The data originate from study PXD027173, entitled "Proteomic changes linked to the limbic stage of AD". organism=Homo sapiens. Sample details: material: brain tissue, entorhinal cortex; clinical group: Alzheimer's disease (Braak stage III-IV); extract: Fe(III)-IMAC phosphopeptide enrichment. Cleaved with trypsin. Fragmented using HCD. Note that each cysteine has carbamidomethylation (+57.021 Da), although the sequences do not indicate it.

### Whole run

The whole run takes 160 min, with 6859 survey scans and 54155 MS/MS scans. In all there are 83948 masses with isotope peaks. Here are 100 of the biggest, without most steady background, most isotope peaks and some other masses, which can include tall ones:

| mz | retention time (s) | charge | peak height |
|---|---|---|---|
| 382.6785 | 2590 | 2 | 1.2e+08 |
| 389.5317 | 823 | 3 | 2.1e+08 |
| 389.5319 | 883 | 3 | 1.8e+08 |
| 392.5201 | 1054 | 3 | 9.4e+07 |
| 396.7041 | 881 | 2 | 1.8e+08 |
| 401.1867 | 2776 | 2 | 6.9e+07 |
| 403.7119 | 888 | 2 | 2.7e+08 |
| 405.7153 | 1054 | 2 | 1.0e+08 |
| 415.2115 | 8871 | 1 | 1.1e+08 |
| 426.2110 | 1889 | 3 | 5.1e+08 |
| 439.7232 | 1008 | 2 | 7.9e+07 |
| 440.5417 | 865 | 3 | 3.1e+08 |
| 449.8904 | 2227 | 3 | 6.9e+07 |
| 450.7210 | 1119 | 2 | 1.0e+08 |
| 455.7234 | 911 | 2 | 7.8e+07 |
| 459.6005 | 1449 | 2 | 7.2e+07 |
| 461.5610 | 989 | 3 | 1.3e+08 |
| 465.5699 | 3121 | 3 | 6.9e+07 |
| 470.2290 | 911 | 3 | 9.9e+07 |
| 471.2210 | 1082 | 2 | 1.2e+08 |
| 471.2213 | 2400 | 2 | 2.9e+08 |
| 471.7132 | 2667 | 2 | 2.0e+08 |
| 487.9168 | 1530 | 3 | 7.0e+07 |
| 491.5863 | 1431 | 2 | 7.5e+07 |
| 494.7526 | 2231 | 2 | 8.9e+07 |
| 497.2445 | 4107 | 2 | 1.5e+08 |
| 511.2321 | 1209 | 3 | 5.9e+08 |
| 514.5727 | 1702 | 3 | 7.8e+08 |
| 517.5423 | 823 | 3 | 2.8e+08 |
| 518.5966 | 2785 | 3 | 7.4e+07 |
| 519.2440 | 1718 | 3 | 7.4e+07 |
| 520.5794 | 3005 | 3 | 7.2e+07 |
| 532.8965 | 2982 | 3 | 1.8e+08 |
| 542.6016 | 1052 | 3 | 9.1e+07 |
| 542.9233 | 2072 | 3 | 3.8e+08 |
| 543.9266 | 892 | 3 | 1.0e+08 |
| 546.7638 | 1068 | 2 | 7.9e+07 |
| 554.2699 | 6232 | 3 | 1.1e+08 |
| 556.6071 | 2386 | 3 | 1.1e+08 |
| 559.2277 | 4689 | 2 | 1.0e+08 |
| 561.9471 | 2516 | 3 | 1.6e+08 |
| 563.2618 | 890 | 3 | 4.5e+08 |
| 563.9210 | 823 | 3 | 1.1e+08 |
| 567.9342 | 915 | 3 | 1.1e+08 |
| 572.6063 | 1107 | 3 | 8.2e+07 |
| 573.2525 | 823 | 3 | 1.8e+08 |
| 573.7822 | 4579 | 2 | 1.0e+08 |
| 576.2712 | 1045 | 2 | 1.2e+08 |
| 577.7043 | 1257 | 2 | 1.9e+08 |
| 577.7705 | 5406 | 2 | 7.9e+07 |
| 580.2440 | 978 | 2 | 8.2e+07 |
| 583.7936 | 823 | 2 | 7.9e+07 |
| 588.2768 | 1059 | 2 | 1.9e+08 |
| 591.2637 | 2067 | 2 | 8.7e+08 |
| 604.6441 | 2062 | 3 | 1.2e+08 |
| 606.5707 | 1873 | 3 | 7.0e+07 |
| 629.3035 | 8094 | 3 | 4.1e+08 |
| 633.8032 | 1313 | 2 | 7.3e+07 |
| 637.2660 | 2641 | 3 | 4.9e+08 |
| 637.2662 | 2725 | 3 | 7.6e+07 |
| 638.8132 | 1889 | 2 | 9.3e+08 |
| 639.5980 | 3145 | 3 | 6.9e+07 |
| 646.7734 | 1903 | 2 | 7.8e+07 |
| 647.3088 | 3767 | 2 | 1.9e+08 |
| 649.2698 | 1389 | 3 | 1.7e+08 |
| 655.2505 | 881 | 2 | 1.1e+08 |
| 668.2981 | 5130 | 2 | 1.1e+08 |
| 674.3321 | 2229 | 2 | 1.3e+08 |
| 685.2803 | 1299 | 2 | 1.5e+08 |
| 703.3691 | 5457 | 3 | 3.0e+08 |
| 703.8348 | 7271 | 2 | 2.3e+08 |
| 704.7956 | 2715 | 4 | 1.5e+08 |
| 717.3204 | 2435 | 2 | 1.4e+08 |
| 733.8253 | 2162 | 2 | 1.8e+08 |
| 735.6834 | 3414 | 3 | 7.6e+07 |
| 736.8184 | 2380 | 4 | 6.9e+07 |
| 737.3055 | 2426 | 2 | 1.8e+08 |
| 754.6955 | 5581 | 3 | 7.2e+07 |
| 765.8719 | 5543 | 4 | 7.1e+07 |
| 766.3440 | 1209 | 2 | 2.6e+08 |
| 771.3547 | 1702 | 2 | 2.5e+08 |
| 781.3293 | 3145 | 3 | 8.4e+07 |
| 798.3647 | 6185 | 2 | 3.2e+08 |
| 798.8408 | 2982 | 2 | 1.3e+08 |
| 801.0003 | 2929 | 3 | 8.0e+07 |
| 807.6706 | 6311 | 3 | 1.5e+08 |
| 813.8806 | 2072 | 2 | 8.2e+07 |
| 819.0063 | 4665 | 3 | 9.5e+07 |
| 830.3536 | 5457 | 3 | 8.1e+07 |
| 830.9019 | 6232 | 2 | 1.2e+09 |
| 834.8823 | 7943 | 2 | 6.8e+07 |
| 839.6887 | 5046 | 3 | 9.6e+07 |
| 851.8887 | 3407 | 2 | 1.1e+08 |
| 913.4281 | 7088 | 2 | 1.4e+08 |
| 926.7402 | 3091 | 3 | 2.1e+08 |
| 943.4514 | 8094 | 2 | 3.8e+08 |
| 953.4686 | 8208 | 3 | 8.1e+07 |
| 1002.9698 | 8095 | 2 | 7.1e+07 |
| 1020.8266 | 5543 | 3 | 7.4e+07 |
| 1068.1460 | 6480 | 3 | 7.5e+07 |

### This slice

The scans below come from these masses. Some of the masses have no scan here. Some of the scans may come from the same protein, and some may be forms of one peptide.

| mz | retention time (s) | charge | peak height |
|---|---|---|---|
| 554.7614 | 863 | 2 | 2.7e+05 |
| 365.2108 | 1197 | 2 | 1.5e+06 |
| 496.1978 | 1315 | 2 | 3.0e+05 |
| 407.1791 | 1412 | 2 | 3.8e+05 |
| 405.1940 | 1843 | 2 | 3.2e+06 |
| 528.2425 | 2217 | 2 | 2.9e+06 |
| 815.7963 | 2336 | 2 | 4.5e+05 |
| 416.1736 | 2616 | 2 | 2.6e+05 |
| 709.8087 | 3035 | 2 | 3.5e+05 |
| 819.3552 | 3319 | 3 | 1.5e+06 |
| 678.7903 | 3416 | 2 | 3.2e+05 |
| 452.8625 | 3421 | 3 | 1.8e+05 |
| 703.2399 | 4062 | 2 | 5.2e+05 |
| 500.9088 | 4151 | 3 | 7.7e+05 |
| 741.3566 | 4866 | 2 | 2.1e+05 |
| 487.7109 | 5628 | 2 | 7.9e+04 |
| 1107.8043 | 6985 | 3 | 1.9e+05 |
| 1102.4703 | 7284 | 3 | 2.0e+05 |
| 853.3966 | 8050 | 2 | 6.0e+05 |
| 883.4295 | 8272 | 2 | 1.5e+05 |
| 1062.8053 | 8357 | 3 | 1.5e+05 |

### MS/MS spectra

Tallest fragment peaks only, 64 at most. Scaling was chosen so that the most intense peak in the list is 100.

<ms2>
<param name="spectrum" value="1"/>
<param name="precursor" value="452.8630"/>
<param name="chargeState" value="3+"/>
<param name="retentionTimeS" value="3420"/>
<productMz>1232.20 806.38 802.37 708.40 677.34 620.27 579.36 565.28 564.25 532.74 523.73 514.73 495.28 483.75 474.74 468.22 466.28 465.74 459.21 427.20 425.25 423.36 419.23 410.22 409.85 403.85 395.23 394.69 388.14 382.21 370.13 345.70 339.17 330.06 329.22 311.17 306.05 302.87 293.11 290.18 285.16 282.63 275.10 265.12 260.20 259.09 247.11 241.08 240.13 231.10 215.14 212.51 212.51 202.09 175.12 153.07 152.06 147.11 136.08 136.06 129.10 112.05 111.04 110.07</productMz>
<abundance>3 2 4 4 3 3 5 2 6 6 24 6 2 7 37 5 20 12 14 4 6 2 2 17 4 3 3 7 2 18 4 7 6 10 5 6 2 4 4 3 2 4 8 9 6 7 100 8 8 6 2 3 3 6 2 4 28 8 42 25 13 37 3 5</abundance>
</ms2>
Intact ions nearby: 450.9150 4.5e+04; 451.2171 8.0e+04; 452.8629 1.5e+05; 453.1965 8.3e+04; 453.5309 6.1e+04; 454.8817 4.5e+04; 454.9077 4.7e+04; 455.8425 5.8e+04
Fragment ions: 147.11 = y_1 +K; 260.20 = y_2 +L; 427.20 = y_3 +S(ph); 564.25 = y_4 +H; 282.63 = y_4++; 677.34 = y_5 +I; 339.17 = y_5++; 806.38 = y_6 +E; 468.22 = y_7++ +E; 532.74 = y_8++ +E; 409.85 = y_9+++ +Y; 293.11 = b_2 +EY; 129.10 = y_1-H2O; 329.22 = y_3-H3PO4; 466.28 = y_4-H3PO4; 579.36 = y_5-H3PO4; 290.18 = y_5-H3PO4++; 708.40 = y_6-H3PO4; 394.69 = y_6-H2O++; 419.23 = y_7-H3PO4++; 459.21 = y_7-H2O++; 483.75 = y_8-H3PO4++; 523.73 = y_8-H2O++; 565.28 = y_9-H3PO4++; 275.10 = b_2-H2O; 265.12 = a_2; 370.13 = int EEE-H2O; 388.14 = int EEE; 110.07 = imm H; 136.08 = imm Y
First choice: EYEEEIHS(ph)LK
Confidence: confident

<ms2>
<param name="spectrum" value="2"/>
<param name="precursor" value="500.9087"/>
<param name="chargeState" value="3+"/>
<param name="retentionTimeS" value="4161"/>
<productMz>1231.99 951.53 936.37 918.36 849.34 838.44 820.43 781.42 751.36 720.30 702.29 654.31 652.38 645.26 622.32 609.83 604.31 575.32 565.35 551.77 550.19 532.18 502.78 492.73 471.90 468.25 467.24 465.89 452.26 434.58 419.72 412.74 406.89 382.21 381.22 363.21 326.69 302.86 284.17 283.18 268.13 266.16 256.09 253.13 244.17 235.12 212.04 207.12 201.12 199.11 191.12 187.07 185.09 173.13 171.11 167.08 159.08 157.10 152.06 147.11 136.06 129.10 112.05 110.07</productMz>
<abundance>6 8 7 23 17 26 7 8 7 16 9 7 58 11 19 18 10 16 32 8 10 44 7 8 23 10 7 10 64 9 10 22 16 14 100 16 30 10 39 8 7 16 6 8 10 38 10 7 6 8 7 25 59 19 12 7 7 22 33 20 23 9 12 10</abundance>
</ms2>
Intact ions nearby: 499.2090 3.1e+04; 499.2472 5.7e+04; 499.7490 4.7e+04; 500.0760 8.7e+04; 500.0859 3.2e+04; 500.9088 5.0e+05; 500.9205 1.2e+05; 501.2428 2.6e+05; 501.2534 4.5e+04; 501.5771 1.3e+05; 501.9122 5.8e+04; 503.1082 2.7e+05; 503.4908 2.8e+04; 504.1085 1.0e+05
Fragment ions: 147.11 = y_1 +K; 284.17 = y_2 +H; 381.22 = y_3 +P; 191.12 = y_3++; 452.26 = y_4 +A; 565.35 = y_5 +L; 283.18 = y_5++; 652.38 = y_6 +S; 326.69 = y_6++; 781.42 = y_7 +E; 838.44 = y_8 +G; 419.72 = y_8++; 951.53 = y_9 +L; 575.32 = y_11++ +PT; 471.90 = y_13+++ +PS(ph); 185.09 = b_2 +SP; 550.19 = b_5 +S(ph)PT; 720.30 = b_7 +LG; 849.34 = b_8 +E; 936.37 = b_9 +S; 129.10 = y_1-H2O; 266.16 = y_2-H2O; 363.21 = y_3-H2O; 382.21 = y_7-H2O++; 820.43 = y_8-H2O; 609.83 = y_12-H3PO4++; 167.08 = b_2-H2O; 532.18 = b_5-H2O; 645.26 = b_6-H2O; 622.32 = b_7-H3PO4; 702.29 = b_7-H2O; 751.36 = b_8-H3PO4; 918.36 = b_9-H2O; 157.10 = a_2; 468.25 = precursor-H3PO4+++; 159.08 = int GE-CO; 171.11 = int LG; 173.13 = int SL-CO; 187.07 = int GE; 199.11 = int PT; 201.12 = int SL; 207.12 = int PH-CO; 235.12 = int PH; 110.07 = imm H
First choice: SPS(ph)PTLGESLAPHK
Confidence: fairly confident

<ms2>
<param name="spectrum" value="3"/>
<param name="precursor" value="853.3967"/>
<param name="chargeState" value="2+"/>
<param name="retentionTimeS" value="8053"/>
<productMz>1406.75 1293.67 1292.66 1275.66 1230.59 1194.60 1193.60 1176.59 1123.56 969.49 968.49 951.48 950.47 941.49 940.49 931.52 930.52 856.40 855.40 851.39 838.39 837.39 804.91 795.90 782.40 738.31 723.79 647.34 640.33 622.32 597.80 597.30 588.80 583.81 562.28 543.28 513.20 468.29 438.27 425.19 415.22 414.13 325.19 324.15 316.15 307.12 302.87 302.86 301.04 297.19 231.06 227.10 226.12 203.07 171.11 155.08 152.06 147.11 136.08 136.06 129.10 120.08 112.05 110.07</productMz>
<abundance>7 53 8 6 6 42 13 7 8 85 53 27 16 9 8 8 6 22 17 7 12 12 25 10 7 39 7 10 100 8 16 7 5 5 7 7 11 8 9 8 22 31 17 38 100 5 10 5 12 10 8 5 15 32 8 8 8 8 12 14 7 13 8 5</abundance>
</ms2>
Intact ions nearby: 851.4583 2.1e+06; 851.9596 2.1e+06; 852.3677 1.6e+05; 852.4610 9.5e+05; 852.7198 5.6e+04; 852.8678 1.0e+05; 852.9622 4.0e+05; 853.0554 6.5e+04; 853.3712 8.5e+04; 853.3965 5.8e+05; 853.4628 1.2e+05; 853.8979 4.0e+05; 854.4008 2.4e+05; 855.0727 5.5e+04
Fragment ions: 301.04 = y_2 +S(ph)D; 414.13 = y_3 +L; 513.20 = y_4 +V; 738.31 = y_7 +PGA; 851.39 = y_8 +L; 324.15 = b_2 +WH; 425.19 = b_3 +T; 855.40 = b_7; 968.49 = b_8 +L; 1193.60 = b_11 +PGA; 597.30 = b_11++; 1292.66 = b_12 +V; 203.07 = y_2-H3PO4; 316.15 = y_3-H3PO4; 415.22 = y_4-H3PO4; 543.28 = y_6-H3PO4; 640.33 = y_7-H3PO4; 969.49 = y_10-H3PO4; 837.39 = b_7-H2O; 950.47 = b_8-H2O; 940.49 = a_8; 155.08 = int PG; 171.11 = int AV; 226.12 = int PGA; 325.19 = int PGAV; 438.27 = int PGAVL; 110.07 = imm H; 838.39 = b_7-H2O 13C; 941.49 = a_8 13C
First choice: WHTLTSELPGAVLS(ph)D
Confidence: confident

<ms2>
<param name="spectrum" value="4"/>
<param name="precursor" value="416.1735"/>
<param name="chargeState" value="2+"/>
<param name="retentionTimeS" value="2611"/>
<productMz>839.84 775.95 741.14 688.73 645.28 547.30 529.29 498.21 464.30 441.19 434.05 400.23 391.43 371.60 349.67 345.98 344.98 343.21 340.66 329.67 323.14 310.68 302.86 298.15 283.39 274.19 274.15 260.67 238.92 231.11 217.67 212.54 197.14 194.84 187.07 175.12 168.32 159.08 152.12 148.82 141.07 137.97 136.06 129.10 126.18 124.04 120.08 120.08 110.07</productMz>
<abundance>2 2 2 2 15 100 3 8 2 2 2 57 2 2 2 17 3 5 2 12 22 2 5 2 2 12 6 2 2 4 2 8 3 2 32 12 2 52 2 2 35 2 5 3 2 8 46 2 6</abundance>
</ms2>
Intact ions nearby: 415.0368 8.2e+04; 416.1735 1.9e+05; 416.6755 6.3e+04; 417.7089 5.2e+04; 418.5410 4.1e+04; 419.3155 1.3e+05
Fragment ions: 175.12 = y_1 +R; 274.19 = y_2 +V; 441.19 = y_3 +S(ph); 498.21 = y_4 +G; 645.28 = y_5 +F; 323.14 = y_5++; 187.07 = b_2 +GE; 343.21 = y_3-H3PO4; 400.23 = y_4-H3PO4; 547.30 = y_5-H3PO4; 274.15 = y_5-H3PO4++; 159.08 = a_2; 120.08 = imm F
First choice: GEFGS(ph)VR
Confidence: confident

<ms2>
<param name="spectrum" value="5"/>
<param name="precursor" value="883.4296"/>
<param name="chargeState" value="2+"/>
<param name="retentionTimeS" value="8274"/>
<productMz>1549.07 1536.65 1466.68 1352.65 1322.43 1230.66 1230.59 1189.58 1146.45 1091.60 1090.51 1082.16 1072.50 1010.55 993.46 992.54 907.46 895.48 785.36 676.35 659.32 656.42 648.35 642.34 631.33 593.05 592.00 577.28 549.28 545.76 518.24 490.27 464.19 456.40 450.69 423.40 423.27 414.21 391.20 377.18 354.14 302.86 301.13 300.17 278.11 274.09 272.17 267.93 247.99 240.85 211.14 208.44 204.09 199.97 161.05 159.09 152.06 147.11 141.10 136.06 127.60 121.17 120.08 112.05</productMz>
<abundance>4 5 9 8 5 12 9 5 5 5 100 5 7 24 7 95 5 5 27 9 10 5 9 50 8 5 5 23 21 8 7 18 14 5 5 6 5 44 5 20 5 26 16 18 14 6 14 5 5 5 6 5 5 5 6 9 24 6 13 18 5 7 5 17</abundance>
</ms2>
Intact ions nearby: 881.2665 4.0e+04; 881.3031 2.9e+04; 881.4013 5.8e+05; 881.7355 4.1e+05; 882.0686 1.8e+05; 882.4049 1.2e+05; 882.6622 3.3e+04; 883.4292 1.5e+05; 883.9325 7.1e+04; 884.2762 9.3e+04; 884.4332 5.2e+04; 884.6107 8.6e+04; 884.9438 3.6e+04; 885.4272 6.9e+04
Fragment ions: 272.17 = y_2 +PR; 642.34 = y_5 +PCL; 993.46 = y_8 +GLT(ph); 1090.51 = y_9 +P; 545.76 = y_9++; 1189.58 = y_10 +V; 1352.65 = y_11 +Y; 1466.68 = y_12 +N; 300.17 = b_2 +LW; 414.21 = b_3 +N; 577.28 = b_4 +Y; 676.35 = b_5 +V; 895.48 = y_8-H3PO4; 992.54 = y_9-H3PO4; 1072.50 = y_9-H2O; 1091.60 = y_10-H3PO4; 659.32 = b_5-NH3; 549.28 = a_4; 648.35 = a_5; 211.14 = int LP; 278.11 = int NY; 301.13 = int WN; 377.18 = int NYV; 464.19 = int WNY; 159.09 = imm W
First choice: LWNYVPGLT(ph)PCLPR
Confidence: confident

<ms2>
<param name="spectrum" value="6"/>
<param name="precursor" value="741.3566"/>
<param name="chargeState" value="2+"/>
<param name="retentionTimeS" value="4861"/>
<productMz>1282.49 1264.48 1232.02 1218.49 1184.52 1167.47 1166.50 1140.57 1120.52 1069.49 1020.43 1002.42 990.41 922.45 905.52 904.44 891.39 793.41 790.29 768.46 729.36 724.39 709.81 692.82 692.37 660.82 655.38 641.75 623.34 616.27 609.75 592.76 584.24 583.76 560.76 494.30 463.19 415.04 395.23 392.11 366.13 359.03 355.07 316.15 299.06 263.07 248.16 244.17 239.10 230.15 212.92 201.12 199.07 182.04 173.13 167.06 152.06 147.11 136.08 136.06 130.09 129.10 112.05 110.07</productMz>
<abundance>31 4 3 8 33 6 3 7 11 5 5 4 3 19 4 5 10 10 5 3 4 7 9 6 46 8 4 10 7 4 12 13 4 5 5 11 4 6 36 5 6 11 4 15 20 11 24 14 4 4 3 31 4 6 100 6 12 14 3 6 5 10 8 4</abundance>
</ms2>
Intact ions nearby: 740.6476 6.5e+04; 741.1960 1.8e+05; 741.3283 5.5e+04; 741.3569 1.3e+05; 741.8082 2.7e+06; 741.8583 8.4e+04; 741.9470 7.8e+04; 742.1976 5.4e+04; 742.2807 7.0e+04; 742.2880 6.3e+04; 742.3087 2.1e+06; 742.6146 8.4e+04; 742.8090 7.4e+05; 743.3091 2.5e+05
Fragment ions: 147.11 = y_1 +K; 244.17 = y_2 +P; 366.13 = b_3 +YSD; 616.27 = b_5 +LH; 729.36 = b_6 +I; 129.10 = y_1-H2O; 130.09 = y_1-NH3; 655.38 = y_6-H3PO4; 768.46 = y_7-H3PO4; 905.52 = y_8-H3PO4; 1140.57 = b_10-H3PO4; 692.37 = precursor-H3PO4++; 110.07 = imm H; 136.08 = imm Y
First choice: YSDLHIS(ph)QTLPK
Confidence: leaning
Runners-up: YSDLHISQT(ph)LPK - doubtful

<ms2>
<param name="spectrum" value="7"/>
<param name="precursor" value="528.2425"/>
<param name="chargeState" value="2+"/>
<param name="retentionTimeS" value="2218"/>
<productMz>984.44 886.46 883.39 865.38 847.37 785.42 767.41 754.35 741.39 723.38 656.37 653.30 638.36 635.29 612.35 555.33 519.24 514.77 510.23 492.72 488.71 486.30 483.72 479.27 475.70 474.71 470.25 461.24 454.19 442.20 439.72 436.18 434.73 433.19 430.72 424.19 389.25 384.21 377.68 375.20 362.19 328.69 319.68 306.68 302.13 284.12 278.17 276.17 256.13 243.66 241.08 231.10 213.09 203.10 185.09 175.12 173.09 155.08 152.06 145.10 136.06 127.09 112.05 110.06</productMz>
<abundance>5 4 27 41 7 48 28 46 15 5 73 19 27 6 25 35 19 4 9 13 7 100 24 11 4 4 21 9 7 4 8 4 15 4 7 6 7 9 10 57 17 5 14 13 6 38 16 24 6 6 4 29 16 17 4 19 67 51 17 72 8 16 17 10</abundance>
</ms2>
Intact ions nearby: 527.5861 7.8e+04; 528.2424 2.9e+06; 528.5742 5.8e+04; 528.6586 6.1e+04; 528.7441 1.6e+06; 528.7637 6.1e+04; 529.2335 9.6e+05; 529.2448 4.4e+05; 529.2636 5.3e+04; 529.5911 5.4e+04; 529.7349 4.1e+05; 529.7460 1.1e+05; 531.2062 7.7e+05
Fragment ions: 175.12 = y_1 +R; 276.17 = y_2 +T; 389.25 = y_3 +L; 486.30 = y_4 +P; 243.66 = y_4++; 653.30 = y_5 +S(ph); 754.35 = y_6 +T; 377.68 = y_6++; 883.39 = y_7 +E; 442.20 = y_7++; 984.44 = y_8 +T; 492.72 = y_8++; 173.09 = b_2 +AT; 302.13 = b_3 +E; 555.33 = y_5-H3PO4; 635.29 = y_5-H2O; 278.17 = y_5-H3PO4++; 656.37 = y_6-H3PO4; 328.69 = y_6-H3PO4++; 785.42 = y_7-H3PO4; 865.38 = y_7-H2O; 433.19 = y_7-H2O++; 886.46 = y_8-H3PO4; 483.72 = y_8-H2O++; 155.08 = b_2-H2O; 284.12 = b_3-H2O; 145.10 = a_2; 519.24 = precursor-H2O++; 203.10 = int TE-CO; 213.09 = int TE-H2O; 231.10 = int TE
First choice: ATETS(ph)PLTR
Confidence: confident

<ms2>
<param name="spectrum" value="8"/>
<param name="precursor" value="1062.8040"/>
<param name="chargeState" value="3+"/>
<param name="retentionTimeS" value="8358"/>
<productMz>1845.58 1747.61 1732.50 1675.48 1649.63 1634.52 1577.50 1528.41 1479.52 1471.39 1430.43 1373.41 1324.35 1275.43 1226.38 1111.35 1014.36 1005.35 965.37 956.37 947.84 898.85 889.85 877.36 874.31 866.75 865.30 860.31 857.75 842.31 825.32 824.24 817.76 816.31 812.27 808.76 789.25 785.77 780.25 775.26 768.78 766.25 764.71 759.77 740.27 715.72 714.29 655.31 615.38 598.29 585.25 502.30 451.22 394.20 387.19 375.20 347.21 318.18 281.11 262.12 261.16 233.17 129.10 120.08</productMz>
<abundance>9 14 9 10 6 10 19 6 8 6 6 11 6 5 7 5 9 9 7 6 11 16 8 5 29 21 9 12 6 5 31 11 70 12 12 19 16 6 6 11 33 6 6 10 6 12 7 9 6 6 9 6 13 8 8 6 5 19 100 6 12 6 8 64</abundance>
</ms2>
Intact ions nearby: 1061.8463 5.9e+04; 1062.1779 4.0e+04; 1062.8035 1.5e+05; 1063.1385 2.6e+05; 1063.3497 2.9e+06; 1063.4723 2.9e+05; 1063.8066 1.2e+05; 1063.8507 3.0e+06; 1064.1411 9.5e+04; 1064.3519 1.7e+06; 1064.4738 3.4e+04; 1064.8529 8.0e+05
Fragment ions: 502.30 = y_4; 615.38 = y_5 +L; 842.31 = b_7; 129.10 = y_1-H2O
First choice: S(ph)PDLGEYDPLTQADSDESEDDLVLNLQK
Confidence: doubtful
Runners-up: SPDLGEYDPLTQADSDES(ph)EDDLVLNLQK - doubtful; SPDLGEYDPLTQADS(ph)DESEDDLVLNLQK - doubtful

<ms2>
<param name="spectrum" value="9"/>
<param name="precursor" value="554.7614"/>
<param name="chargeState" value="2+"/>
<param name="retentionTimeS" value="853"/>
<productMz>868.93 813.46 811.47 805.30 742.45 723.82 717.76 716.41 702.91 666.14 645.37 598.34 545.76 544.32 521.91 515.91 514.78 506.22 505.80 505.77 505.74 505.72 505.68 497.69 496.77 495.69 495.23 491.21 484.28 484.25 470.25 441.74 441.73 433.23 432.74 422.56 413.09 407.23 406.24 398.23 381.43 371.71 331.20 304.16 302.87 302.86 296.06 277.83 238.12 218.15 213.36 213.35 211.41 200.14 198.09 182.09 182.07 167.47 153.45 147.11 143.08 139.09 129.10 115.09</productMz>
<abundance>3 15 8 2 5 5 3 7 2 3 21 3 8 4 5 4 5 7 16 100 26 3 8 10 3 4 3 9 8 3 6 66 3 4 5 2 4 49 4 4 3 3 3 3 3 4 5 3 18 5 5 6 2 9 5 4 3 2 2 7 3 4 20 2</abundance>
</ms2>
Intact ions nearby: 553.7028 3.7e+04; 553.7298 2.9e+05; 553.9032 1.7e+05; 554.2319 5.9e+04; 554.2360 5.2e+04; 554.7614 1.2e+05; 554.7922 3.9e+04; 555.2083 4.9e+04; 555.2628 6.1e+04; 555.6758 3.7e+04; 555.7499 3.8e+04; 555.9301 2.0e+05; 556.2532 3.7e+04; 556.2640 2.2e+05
Fragment ions: 147.11 = y_1 +K; 331.20 = y_3 +PS; 544.32 = y_5 +GR; 645.37 = y_6 +T; 716.41 = y_7 +A; 813.46 = y_8 +P; 407.23 = y_8++; 296.06 = b_3 +AGS(ph); 129.10 = y_1-H2O; 398.23 = y_8-H2O++; 441.74 = y_9-H3PO4++; 470.25 = y_10-H3PO4++; 198.09 = b_3-H3PO4; 505.77 = precursor-H3PO4++; 545.76 = precursor-H2O++
First choice: AGS(ph)PATGRPSK
Confidence: confident

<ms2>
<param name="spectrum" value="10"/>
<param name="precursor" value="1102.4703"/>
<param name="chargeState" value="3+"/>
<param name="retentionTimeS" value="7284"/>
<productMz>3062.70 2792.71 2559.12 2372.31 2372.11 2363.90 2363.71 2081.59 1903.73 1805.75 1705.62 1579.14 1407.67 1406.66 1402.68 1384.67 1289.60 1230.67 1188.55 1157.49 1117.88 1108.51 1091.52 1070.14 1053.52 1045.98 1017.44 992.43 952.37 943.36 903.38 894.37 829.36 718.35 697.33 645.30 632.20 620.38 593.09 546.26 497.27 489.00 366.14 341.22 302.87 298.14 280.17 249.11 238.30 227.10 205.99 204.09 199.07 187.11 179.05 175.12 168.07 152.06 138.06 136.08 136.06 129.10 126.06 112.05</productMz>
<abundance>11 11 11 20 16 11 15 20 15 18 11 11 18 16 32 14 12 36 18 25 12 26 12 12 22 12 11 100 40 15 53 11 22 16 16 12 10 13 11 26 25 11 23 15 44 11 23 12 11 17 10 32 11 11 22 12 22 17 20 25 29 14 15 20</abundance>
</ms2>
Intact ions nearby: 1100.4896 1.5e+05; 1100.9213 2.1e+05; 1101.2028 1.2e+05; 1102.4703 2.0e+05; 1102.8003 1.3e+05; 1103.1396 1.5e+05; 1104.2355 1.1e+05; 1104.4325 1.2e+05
Fragment ions: 1705.62 = y_23; 1903.73 = y_25 +PT; 952.37 = y_25++; 1157.49 = y_29++; 829.36 = b_6; 992.43 = b_7 +Y; 1188.55 = b_9 +PV; 1289.60 = b_10 +T; 645.30 = b_10++; 1402.68 = b_11 +L; 129.10 = y_1-H2O; 187.11 = y_2-NH3; 1017.44 = y_15-H3PO4; 1805.75 = y_25-H3PO4; 903.38 = y_25-H3PO4++; 943.36 = y_25-H2O++; 1108.51 = y_29-H3PO4++; 249.11 = b_4-H2O++; 1384.67 = b_11-H2O; 136.08 = imm Y
First choice: HFTEQWYPVTLPTGSGGSGGMGSGGGGGS(ph)GGGSGGK
Confidence: doubtful
Runners-up: HFTEQWYPVTLPTGSGGSGGMGSGGGGGSGGGS(ph)GGK - doubtful; HFTEQWYPVTLPTGSGGSGGMGS(ph)GGGGGSGGGSGGK - doubtful

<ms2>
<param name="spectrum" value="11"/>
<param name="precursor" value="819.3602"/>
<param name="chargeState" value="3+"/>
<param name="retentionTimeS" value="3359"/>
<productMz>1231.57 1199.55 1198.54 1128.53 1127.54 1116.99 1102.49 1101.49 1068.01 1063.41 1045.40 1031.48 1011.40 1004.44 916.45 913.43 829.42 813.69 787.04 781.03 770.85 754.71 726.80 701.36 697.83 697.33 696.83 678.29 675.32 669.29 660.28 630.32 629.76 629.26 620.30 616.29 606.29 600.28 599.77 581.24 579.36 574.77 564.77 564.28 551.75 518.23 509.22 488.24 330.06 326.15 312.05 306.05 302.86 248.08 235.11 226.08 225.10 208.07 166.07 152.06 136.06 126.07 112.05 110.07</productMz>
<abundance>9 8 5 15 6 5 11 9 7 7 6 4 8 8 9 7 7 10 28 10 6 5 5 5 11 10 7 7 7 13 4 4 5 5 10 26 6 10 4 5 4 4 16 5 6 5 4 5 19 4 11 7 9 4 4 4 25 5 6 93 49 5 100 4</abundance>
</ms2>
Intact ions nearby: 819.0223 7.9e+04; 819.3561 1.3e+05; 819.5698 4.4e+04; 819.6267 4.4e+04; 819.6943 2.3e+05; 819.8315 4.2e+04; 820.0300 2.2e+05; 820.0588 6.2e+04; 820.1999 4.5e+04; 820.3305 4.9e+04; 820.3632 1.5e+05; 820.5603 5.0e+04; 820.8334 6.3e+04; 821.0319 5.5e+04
Fragment ions: 630.32 = y_7; 701.36 = y_8 +A; 829.42 = y_10 +GA; 916.45 = y_11 +S; 1127.54 = y_13 +PN; 564.28 = y_13++; 225.10 = b_2 +SH; 326.15 = b_3 +T; 518.23 = b_10++; 574.77 = b_11++ +I; 581.24 = b_6-H2O; 509.22 = b_10-H2O++; 1231.57 = b_12-H3PO4; 616.29 = b_12-H3PO4++; 813.69 = precursor-NH3+++; 110.07 = imm H
First choice: SHTSEGAHLDIT(ph)PNSGAAGNSAGPK
Confidence: fairly confident

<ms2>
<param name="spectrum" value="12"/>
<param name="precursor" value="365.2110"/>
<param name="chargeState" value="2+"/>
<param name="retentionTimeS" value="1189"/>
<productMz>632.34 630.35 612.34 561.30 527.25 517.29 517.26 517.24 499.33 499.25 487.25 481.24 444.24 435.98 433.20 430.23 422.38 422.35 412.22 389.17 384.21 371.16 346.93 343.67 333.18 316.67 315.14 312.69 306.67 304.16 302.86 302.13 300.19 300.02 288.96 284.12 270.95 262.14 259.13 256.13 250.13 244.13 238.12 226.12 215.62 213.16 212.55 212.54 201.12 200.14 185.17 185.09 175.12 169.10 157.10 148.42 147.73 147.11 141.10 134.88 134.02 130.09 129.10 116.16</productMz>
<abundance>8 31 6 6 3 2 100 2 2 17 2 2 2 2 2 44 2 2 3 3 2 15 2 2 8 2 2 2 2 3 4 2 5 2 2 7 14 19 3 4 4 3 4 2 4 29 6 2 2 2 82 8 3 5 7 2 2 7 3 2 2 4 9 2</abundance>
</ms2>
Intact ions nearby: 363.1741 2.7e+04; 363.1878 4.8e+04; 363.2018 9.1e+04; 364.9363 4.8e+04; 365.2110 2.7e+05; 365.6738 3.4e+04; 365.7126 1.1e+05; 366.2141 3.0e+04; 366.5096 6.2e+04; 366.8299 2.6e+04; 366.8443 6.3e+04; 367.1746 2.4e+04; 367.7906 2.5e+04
Fragment ions: 147.11 = y_1 +K; 262.14 = y_2 +D; 333.18 = y_3 +A; 430.23 = y_4 +P; 215.62 = y_4++; 517.26 = y_5 +S; 259.13 = y_5++; 630.35 = y_6 +L; 213.16 = b_2 +VL; 300.19 = b_3 +S; 129.10 = y_1-H2O; 130.09 = y_1-NH3; 244.13 = y_2-H2O; 412.22 = y_4-H2O; 499.25 = y_5-H2O; 250.13 = y_5-H2O++; 612.34 = y_6-H2O; 306.67 = y_6-H2O++; 185.17 = a_2; 141.10 = int PA-CO; 157.10 = int SP-CO; 169.10 = int PA; 185.09 = int SP; 201.12 = int LS; 238.12 = int SPA-H2O; 256.13 = int SPA; 284.12 = int PAD; 371.16 = int SPAD
First choice: VLSPADK
Confidence: confident

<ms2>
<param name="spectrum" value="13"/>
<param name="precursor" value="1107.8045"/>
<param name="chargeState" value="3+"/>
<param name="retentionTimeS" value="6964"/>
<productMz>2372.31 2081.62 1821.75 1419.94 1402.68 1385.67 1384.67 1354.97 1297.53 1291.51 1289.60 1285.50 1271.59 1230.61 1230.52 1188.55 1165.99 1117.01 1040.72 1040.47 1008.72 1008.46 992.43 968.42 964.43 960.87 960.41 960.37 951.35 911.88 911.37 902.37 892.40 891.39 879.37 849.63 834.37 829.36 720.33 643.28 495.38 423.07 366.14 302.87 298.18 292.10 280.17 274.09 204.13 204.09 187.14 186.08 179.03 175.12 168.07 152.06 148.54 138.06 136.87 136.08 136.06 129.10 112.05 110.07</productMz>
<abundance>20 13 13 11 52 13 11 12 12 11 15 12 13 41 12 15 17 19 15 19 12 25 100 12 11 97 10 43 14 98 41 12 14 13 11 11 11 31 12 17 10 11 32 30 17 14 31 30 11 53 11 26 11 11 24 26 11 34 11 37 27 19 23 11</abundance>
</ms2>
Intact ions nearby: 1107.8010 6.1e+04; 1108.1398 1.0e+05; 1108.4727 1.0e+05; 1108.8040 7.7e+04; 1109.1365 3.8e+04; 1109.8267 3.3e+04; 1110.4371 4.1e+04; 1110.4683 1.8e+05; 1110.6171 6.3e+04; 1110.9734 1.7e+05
Fragment ions: 204.13 = y_2 +GK; 720.33 = y_10; 834.37 = y_12 +GG; 891.39 = y_13 +G; 960.37 = y_25++; 643.28 = b_5; 829.36 = b_6 +W; 992.43 = b_7 +Y; 1188.55 = b_9 +PV; 1289.60 = b_10 +T; 1402.68 = b_11 +L; 129.10 = y_1-H2O; 960.41 = y_14-H3PO4; 1821.75 = y_25-H3PO4; 911.37 = y_25-H3PO4++; 951.35 = y_25-H2O++; 1271.59 = b_10-H2O; 1384.67 = b_11-H2O; 964.43 = a_7; 280.17 = int PVT-H2O; 298.18 = int PVT; 110.07 = imm H; 136.08 = imm Y; 892.40 = y_13 13C; 960.87 = y_25++ 13C; 1385.67 = b_11-H2O 13C
First choice: HFTEQWYPVTLPTGSGGSGGM(ox)GS(ph)GGGGGSGGGSGGK
Confidence: leaning
Runners-up: HFTEQWYPVTLPTGSGGS(ph)GGM(ox)GSGGGGGSGGGSGGK - doubtful; HFTEQWYPVTLPTGS(ph)GGSGGM(ox)GSGGGGGSGGGSGGK - doubtful

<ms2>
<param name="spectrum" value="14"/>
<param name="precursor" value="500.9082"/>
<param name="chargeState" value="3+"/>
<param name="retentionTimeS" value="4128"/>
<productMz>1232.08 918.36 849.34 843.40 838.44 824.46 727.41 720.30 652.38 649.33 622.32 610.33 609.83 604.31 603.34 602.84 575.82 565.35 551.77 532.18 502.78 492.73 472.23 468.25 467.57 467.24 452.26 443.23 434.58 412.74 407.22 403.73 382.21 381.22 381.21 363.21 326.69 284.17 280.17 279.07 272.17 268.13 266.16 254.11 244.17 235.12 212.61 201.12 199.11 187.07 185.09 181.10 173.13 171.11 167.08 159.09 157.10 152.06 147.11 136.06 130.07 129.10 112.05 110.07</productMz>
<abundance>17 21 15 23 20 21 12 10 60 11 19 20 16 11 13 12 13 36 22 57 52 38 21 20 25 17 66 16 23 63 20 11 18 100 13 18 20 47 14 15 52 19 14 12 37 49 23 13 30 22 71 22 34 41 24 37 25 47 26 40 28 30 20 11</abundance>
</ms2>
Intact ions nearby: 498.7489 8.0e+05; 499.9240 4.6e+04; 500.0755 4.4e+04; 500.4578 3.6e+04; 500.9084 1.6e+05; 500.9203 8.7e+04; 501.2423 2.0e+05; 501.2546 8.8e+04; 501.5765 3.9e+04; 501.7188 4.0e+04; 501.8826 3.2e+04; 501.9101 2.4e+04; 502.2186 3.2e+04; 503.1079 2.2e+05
The same precursor as scan 2. Shared peaks include that scan's y_1, y_2, y_3, y_4, y_5, y_6, y_6++ and y_8.
Fragment ions: 147.11 = y_1 +K; 284.17 = y_2 +H; 381.22 = y_3 +P; 452.26 = y_4 +A; 565.35 = y_5 +L; 652.38 = y_6 +S; 326.69 = y_6++; 838.44 = y_8 +GE; 185.09 = b_2 +SP; 720.30 = b_7; 849.34 = b_8 +E; 129.10 = y_1-H2O; 266.16 = y_2-H2O; 363.21 = y_3-H2O; 382.21 = y_7-H2O++; 609.83 = y_12-H3PO4++; 167.08 = b_2-H2O; 254.11 = b_3-H3PO4; 532.18 = b_5-H2O; 622.32 = b_7-H3PO4; 918.36 = b_9-H2O; 157.10 = a_2; 468.25 = precursor-H3PO4+++; 110.07 = imm H; 610.33 = y_12-H3PO4++ 13C
First choice: SPS(ph)PTLGESLAPHK
Confidence: fairly confident

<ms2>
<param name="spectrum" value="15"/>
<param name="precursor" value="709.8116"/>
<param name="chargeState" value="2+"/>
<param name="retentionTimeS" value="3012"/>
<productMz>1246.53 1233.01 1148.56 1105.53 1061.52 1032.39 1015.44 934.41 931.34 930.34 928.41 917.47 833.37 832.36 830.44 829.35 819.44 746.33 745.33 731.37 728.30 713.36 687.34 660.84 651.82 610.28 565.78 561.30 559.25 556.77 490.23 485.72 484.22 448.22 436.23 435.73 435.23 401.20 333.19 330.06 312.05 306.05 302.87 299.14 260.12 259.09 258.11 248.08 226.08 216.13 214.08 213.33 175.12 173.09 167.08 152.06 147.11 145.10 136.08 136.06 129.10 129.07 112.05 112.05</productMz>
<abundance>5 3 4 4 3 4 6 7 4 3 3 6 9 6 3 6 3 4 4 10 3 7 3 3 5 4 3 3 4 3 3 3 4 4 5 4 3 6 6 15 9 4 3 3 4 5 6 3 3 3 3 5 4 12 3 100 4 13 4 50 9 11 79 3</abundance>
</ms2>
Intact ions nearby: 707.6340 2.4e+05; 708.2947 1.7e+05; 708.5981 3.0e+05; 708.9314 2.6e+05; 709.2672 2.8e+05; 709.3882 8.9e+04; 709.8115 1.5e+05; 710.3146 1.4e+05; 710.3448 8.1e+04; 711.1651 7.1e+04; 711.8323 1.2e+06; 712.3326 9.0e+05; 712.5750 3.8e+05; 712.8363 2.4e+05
Fragment ions: 175.12 = y_1 +R; 333.19 = y_3 +GT; 448.22 = y_4 +D; 561.30 = y_5 +L; 728.30 = y_6 +S(ph); 829.35 = y_7 +T; 928.41 = y_8 +V; 1015.44 = y_9 +S; 1246.53 = y_12 +SGS; 173.09 = b_2 +TA; 260.12 = b_3 +S; 731.37 = y_7-H3PO4; 830.44 = y_8-H3PO4; 917.47 = y_9-H3PO4; 1061.52 = y_11-H3PO4; 1148.56 = y_12-H3PO4; 299.14 = b_4-H2O; 145.10 = a_2
First choice: TASGSSVTS(ph)LDGTR
Confidence: fairly confident
Runners-up: TASGSSVT(ph)SLDGTR - doubtful

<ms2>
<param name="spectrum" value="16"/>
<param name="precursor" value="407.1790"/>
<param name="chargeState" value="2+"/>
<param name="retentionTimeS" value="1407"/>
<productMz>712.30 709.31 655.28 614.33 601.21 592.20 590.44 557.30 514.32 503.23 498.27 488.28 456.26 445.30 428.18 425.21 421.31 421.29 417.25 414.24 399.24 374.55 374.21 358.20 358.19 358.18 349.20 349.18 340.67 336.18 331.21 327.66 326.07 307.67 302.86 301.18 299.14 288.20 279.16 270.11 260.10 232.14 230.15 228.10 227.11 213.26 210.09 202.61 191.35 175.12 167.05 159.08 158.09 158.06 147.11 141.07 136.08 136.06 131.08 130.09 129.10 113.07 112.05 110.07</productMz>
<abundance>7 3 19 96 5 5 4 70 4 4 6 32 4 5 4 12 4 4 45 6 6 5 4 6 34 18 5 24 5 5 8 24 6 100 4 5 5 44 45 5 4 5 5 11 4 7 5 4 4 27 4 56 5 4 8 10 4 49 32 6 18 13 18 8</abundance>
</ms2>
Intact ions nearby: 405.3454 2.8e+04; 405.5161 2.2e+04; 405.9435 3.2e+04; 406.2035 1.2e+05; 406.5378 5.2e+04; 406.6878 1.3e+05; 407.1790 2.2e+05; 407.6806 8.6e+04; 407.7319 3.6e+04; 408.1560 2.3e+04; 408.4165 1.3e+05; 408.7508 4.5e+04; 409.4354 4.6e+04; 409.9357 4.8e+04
Fragment ions: 175.12 = y_1 +R; 288.20 = y_2 +L; 417.25 = y_3 +E; 488.28 = y_4 +A; 655.28 = y_5 +S(ph); 712.30 = y_6 +G; 159.08 = b_2 +TG; 326.07 = b_3 +S(ph); 158.09 = y_1-NH3; 399.24 = y_3-H2O; 557.30 = y_5-H3PO4; 279.16 = y_5-H3PO4++; 614.33 = y_6-H3PO4; 307.67 = y_6-H3PO4++; 141.07 = b_2-H2O; 228.10 = b_3-H3PO4; 299.14 = b_4-H3PO4; 428.18 = b_5-H3PO4; 131.08 = a_2; 358.19 = precursor-H3PO4++
First choice: TGS(ph)AELR
Confidence: leaning
Runners-up: TGS(ph)AEIR - doubtful

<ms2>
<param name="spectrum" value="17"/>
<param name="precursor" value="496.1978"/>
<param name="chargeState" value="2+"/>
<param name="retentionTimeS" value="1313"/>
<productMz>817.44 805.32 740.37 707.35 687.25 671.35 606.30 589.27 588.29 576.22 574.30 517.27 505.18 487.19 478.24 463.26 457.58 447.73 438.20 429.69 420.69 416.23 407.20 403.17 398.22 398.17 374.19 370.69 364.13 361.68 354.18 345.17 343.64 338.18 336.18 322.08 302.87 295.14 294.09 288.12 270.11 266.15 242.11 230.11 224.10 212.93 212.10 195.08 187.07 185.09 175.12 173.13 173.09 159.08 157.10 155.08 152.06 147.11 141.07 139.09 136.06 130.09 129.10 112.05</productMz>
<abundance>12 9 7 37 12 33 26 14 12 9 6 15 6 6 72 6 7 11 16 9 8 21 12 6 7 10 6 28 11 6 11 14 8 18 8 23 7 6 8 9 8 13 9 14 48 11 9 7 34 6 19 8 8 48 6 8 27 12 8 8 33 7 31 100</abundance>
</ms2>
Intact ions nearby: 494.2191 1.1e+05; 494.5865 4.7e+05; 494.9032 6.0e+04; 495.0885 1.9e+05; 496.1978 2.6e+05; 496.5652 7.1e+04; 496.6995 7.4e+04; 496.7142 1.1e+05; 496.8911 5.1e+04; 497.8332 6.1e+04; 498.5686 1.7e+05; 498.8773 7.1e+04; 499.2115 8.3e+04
Fragment ions: 175.12 = y_1 +R; 338.18 = y_2 +Y; 505.18 = y_3 +S(ph); 576.22 = y_4 +A; 805.32 = y_6 +TQ; 403.17 = y_6++; 187.07 = b_2 +DA; 288.12 = b_3 +T; 407.20 = y_3-H3PO4; 478.24 = y_4-H3PO4; 606.30 = y_5-H3PO4; 687.25 = y_5-NH3; 343.64 = y_5-H2O++; 707.35 = y_6-H3PO4; 354.18 = y_6-H3PO4++; 270.11 = b_3-H2O; 398.17 = b_4-H2O; 159.08 = a_2; 487.19 = precursor-H2O++
First choice: DATQAS(ph)YR
Confidence: confident

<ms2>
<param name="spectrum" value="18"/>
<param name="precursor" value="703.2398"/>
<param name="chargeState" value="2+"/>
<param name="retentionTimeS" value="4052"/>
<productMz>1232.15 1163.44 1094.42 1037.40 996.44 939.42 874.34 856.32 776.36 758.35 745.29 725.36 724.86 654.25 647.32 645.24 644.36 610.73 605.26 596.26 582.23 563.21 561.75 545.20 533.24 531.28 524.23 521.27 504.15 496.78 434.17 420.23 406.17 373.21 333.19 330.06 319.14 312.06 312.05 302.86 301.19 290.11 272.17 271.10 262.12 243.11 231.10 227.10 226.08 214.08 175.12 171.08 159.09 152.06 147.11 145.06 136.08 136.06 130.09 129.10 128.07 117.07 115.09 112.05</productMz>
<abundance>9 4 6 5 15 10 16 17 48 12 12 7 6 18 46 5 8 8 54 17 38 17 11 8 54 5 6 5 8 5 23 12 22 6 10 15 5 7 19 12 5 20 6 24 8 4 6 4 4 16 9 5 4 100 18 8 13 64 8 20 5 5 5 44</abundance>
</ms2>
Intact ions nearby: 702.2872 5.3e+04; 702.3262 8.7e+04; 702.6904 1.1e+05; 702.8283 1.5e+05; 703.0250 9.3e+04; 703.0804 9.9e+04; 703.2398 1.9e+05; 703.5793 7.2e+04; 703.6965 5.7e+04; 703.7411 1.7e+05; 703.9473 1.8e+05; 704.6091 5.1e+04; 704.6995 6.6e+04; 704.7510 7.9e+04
Fragment ions: 147.11 = y_1 +K; 333.19 = y_2 +W; 420.23 = y_3 +S; 521.27 = y_4 +T; 745.29 = y_6 +GS(ph); 874.34 = y_7 +E; 1037.40 = y_8 +Y; 1094.42 = y_9 +G; 145.06 = b_2 +SG; 312.06 = b_3 +S(ph); 129.10 = y_1-H2O; 130.09 = y_1-NH3; 647.32 = y_6-H3PO4; 776.36 = y_7-H3PO4; 856.32 = y_7-H2O; 939.42 = y_8-H3PO4; 996.44 = y_9-H3PO4; 1163.44 = y_10-H3PO4; 582.23 = y_10-H3PO4++; 610.73 = y_11-H3PO4++; 214.08 = b_3-H3PO4; 271.10 = b_4-H3PO4; 434.17 = b_5-H3PO4; 563.21 = b_6-H3PO4; 117.07 = a_2; 654.25 = precursor-H3PO4++; 136.08 = imm Y; 159.09 = imm W
First choice: SGS(ph)GYEGS(ph)TSWK
Confidence: fairly confident

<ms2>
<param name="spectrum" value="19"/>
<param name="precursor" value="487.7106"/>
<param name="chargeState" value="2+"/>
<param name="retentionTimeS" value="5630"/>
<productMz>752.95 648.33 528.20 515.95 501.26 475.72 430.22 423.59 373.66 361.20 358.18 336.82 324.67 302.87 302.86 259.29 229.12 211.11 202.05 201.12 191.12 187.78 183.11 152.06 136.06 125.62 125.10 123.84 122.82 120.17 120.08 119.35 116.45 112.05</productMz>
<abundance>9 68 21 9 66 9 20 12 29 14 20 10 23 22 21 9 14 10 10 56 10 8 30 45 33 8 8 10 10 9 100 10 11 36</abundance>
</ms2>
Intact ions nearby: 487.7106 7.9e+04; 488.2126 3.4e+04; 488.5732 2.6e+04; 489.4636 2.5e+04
Fragment ions: 361.20 = y_2 +WR; 528.20 = y_3 +S(ph); 373.66 = y_5++ +FA; 229.12 = b_2 +EV; 430.22 = y_3-H3PO4; 501.26 = y_4-H3PO4; 648.33 = y_5-H3PO4; 324.67 = y_5-H3PO4++; 211.11 = b_2-H2O; 358.18 = b_3-H2O; 201.12 = a_2; 120.08 = imm F
First choice: EVFAS(ph)WR
Confidence: confident

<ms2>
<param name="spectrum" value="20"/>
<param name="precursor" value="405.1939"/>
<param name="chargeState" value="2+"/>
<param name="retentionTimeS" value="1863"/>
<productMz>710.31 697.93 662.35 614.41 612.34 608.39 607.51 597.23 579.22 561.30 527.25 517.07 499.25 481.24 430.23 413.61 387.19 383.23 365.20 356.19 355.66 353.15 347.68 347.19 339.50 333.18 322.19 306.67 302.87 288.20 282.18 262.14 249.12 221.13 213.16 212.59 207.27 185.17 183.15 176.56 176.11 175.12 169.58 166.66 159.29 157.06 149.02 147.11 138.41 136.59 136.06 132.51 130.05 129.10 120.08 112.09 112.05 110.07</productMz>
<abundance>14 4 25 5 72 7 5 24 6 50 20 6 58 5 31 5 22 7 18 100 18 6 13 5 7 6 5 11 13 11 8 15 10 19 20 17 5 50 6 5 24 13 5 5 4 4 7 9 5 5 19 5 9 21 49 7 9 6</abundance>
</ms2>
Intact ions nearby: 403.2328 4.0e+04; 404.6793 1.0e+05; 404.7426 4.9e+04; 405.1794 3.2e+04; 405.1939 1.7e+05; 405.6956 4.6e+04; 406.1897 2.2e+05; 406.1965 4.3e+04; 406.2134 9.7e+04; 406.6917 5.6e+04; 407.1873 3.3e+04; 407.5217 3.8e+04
Against scan 12, this peptide measures about 79.97 Da heavier. Shared peaks include that scan's b_2, y_1, y_2, y_3 and y_4. Shifted by that mass: that scan's y_5 to 597.23, y_6 to 710.31.
Fragment ions: 147.11 = y_1 +K; 262.14 = y_2 +D; 333.18 = y_3 +A; 430.23 = y_4 +P; 597.23 = y_5 +S(ph); 710.31 = y_6 +L; 355.66 = y_6++; 213.16 = b_2 +VL; 129.10 = y_1-H2O; 499.25 = y_5-H3PO4; 579.22 = y_5-H2O; 612.34 = y_6-H3PO4; 306.67 = y_6-H3PO4++; 282.18 = b_3-H3PO4; 185.17 = a_2
First choice: VLS(ph)PADK
Confidence: confident

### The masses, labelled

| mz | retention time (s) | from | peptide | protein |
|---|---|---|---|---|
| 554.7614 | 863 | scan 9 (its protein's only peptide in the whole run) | AGS(ph)PATGRPSK | MICU3 (rests on one peptide) |
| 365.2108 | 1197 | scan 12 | VLSPADK | HBA1 (or a close relative) |
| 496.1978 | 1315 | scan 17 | DATQAS(ph)YR | LLGL1 |
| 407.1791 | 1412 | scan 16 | TGS(ph)AELR (I or L uncertain) | TRIM3 (or a close relative) |
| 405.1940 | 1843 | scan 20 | VLS(ph)PADK | HBA1 (or a close relative) |
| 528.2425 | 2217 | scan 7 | ATETS(ph)PLTR | KIF21B |
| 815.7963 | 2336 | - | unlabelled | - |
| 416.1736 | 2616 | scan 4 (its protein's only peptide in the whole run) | GEFGS(ph)VR | TYRO3 (rests on one peptide) |
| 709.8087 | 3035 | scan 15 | TASGSSVTS(ph)LDGTR (site uncertain) | NDRG1 |
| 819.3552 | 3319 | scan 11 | SHTSEGAHLDIT(ph)PNSGAAGNSAGPK | NDRG1 |
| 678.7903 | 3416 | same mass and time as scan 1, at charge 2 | EYEEEIHS(ph)LK | SYNGAP1 |
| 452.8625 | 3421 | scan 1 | EYEEEIHS(ph)LK | SYNGAP1 |
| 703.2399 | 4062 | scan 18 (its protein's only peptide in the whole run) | SGS(ph)GYEGS(ph)TSWK | CLEC2L (rests on one peptide) |
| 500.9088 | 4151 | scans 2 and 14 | SPS(ph)PTLGESLAPHK | PHLDB1 |
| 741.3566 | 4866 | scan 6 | YSDLHIS(ph)QTLPK (site uncertain) | KSR2 |
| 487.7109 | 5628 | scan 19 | EVFAS(ph)WR | SYNGAP1 (or a close relative) |
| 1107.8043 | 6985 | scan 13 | HFTEQWYPVTLPTGSGGSGGM(ox)GS(ph)GGGGGSGGGSGGK (site uncertain) | SYNGAP1 |
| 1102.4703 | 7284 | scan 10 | HFTEQWYPVTLPTGSGGSGGMGSGGGGGS(ph)GGGSGGK (only a guess) | SYNGAP1, if the peptide is right |
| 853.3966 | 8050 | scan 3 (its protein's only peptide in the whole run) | WHTLTSELPGAVLS(ph)D | DOC2B (rests on one peptide) |
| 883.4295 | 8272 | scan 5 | LWNYVPGLT(ph)PCLPR | KIF21B |
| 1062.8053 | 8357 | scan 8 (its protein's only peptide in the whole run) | S(ph)PDLGEYDPLTQADSDESEDDLVLNLQK (only a guess) | FAM234B, if the peptide is right (rests on one peptide) |

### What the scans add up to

- Scans 1, 13 and 19: 3 peptides of Ras/Rap GTPase-activating protein SynGAP (SYNGAP1, Q96PV0). These scans cover residues 357-392, 567-573 and 1197-1206 of its 1343 residues. 1 of the peptides could also come from a close relative. Scan 10 may belong here too.
- Scans 5 and 7: 2 peptides of Kinesin-like protein KIF21B (KIF21B, O75037). These scans cover residues 1211-1219 and 1611-1624 of its 1637 residues.
- Scans 11 and 15: 2 peptides of Protein NDRG1 (NDRG1, Q92597). These scans cover residues 328-341 and 364-388 of its 394 residues.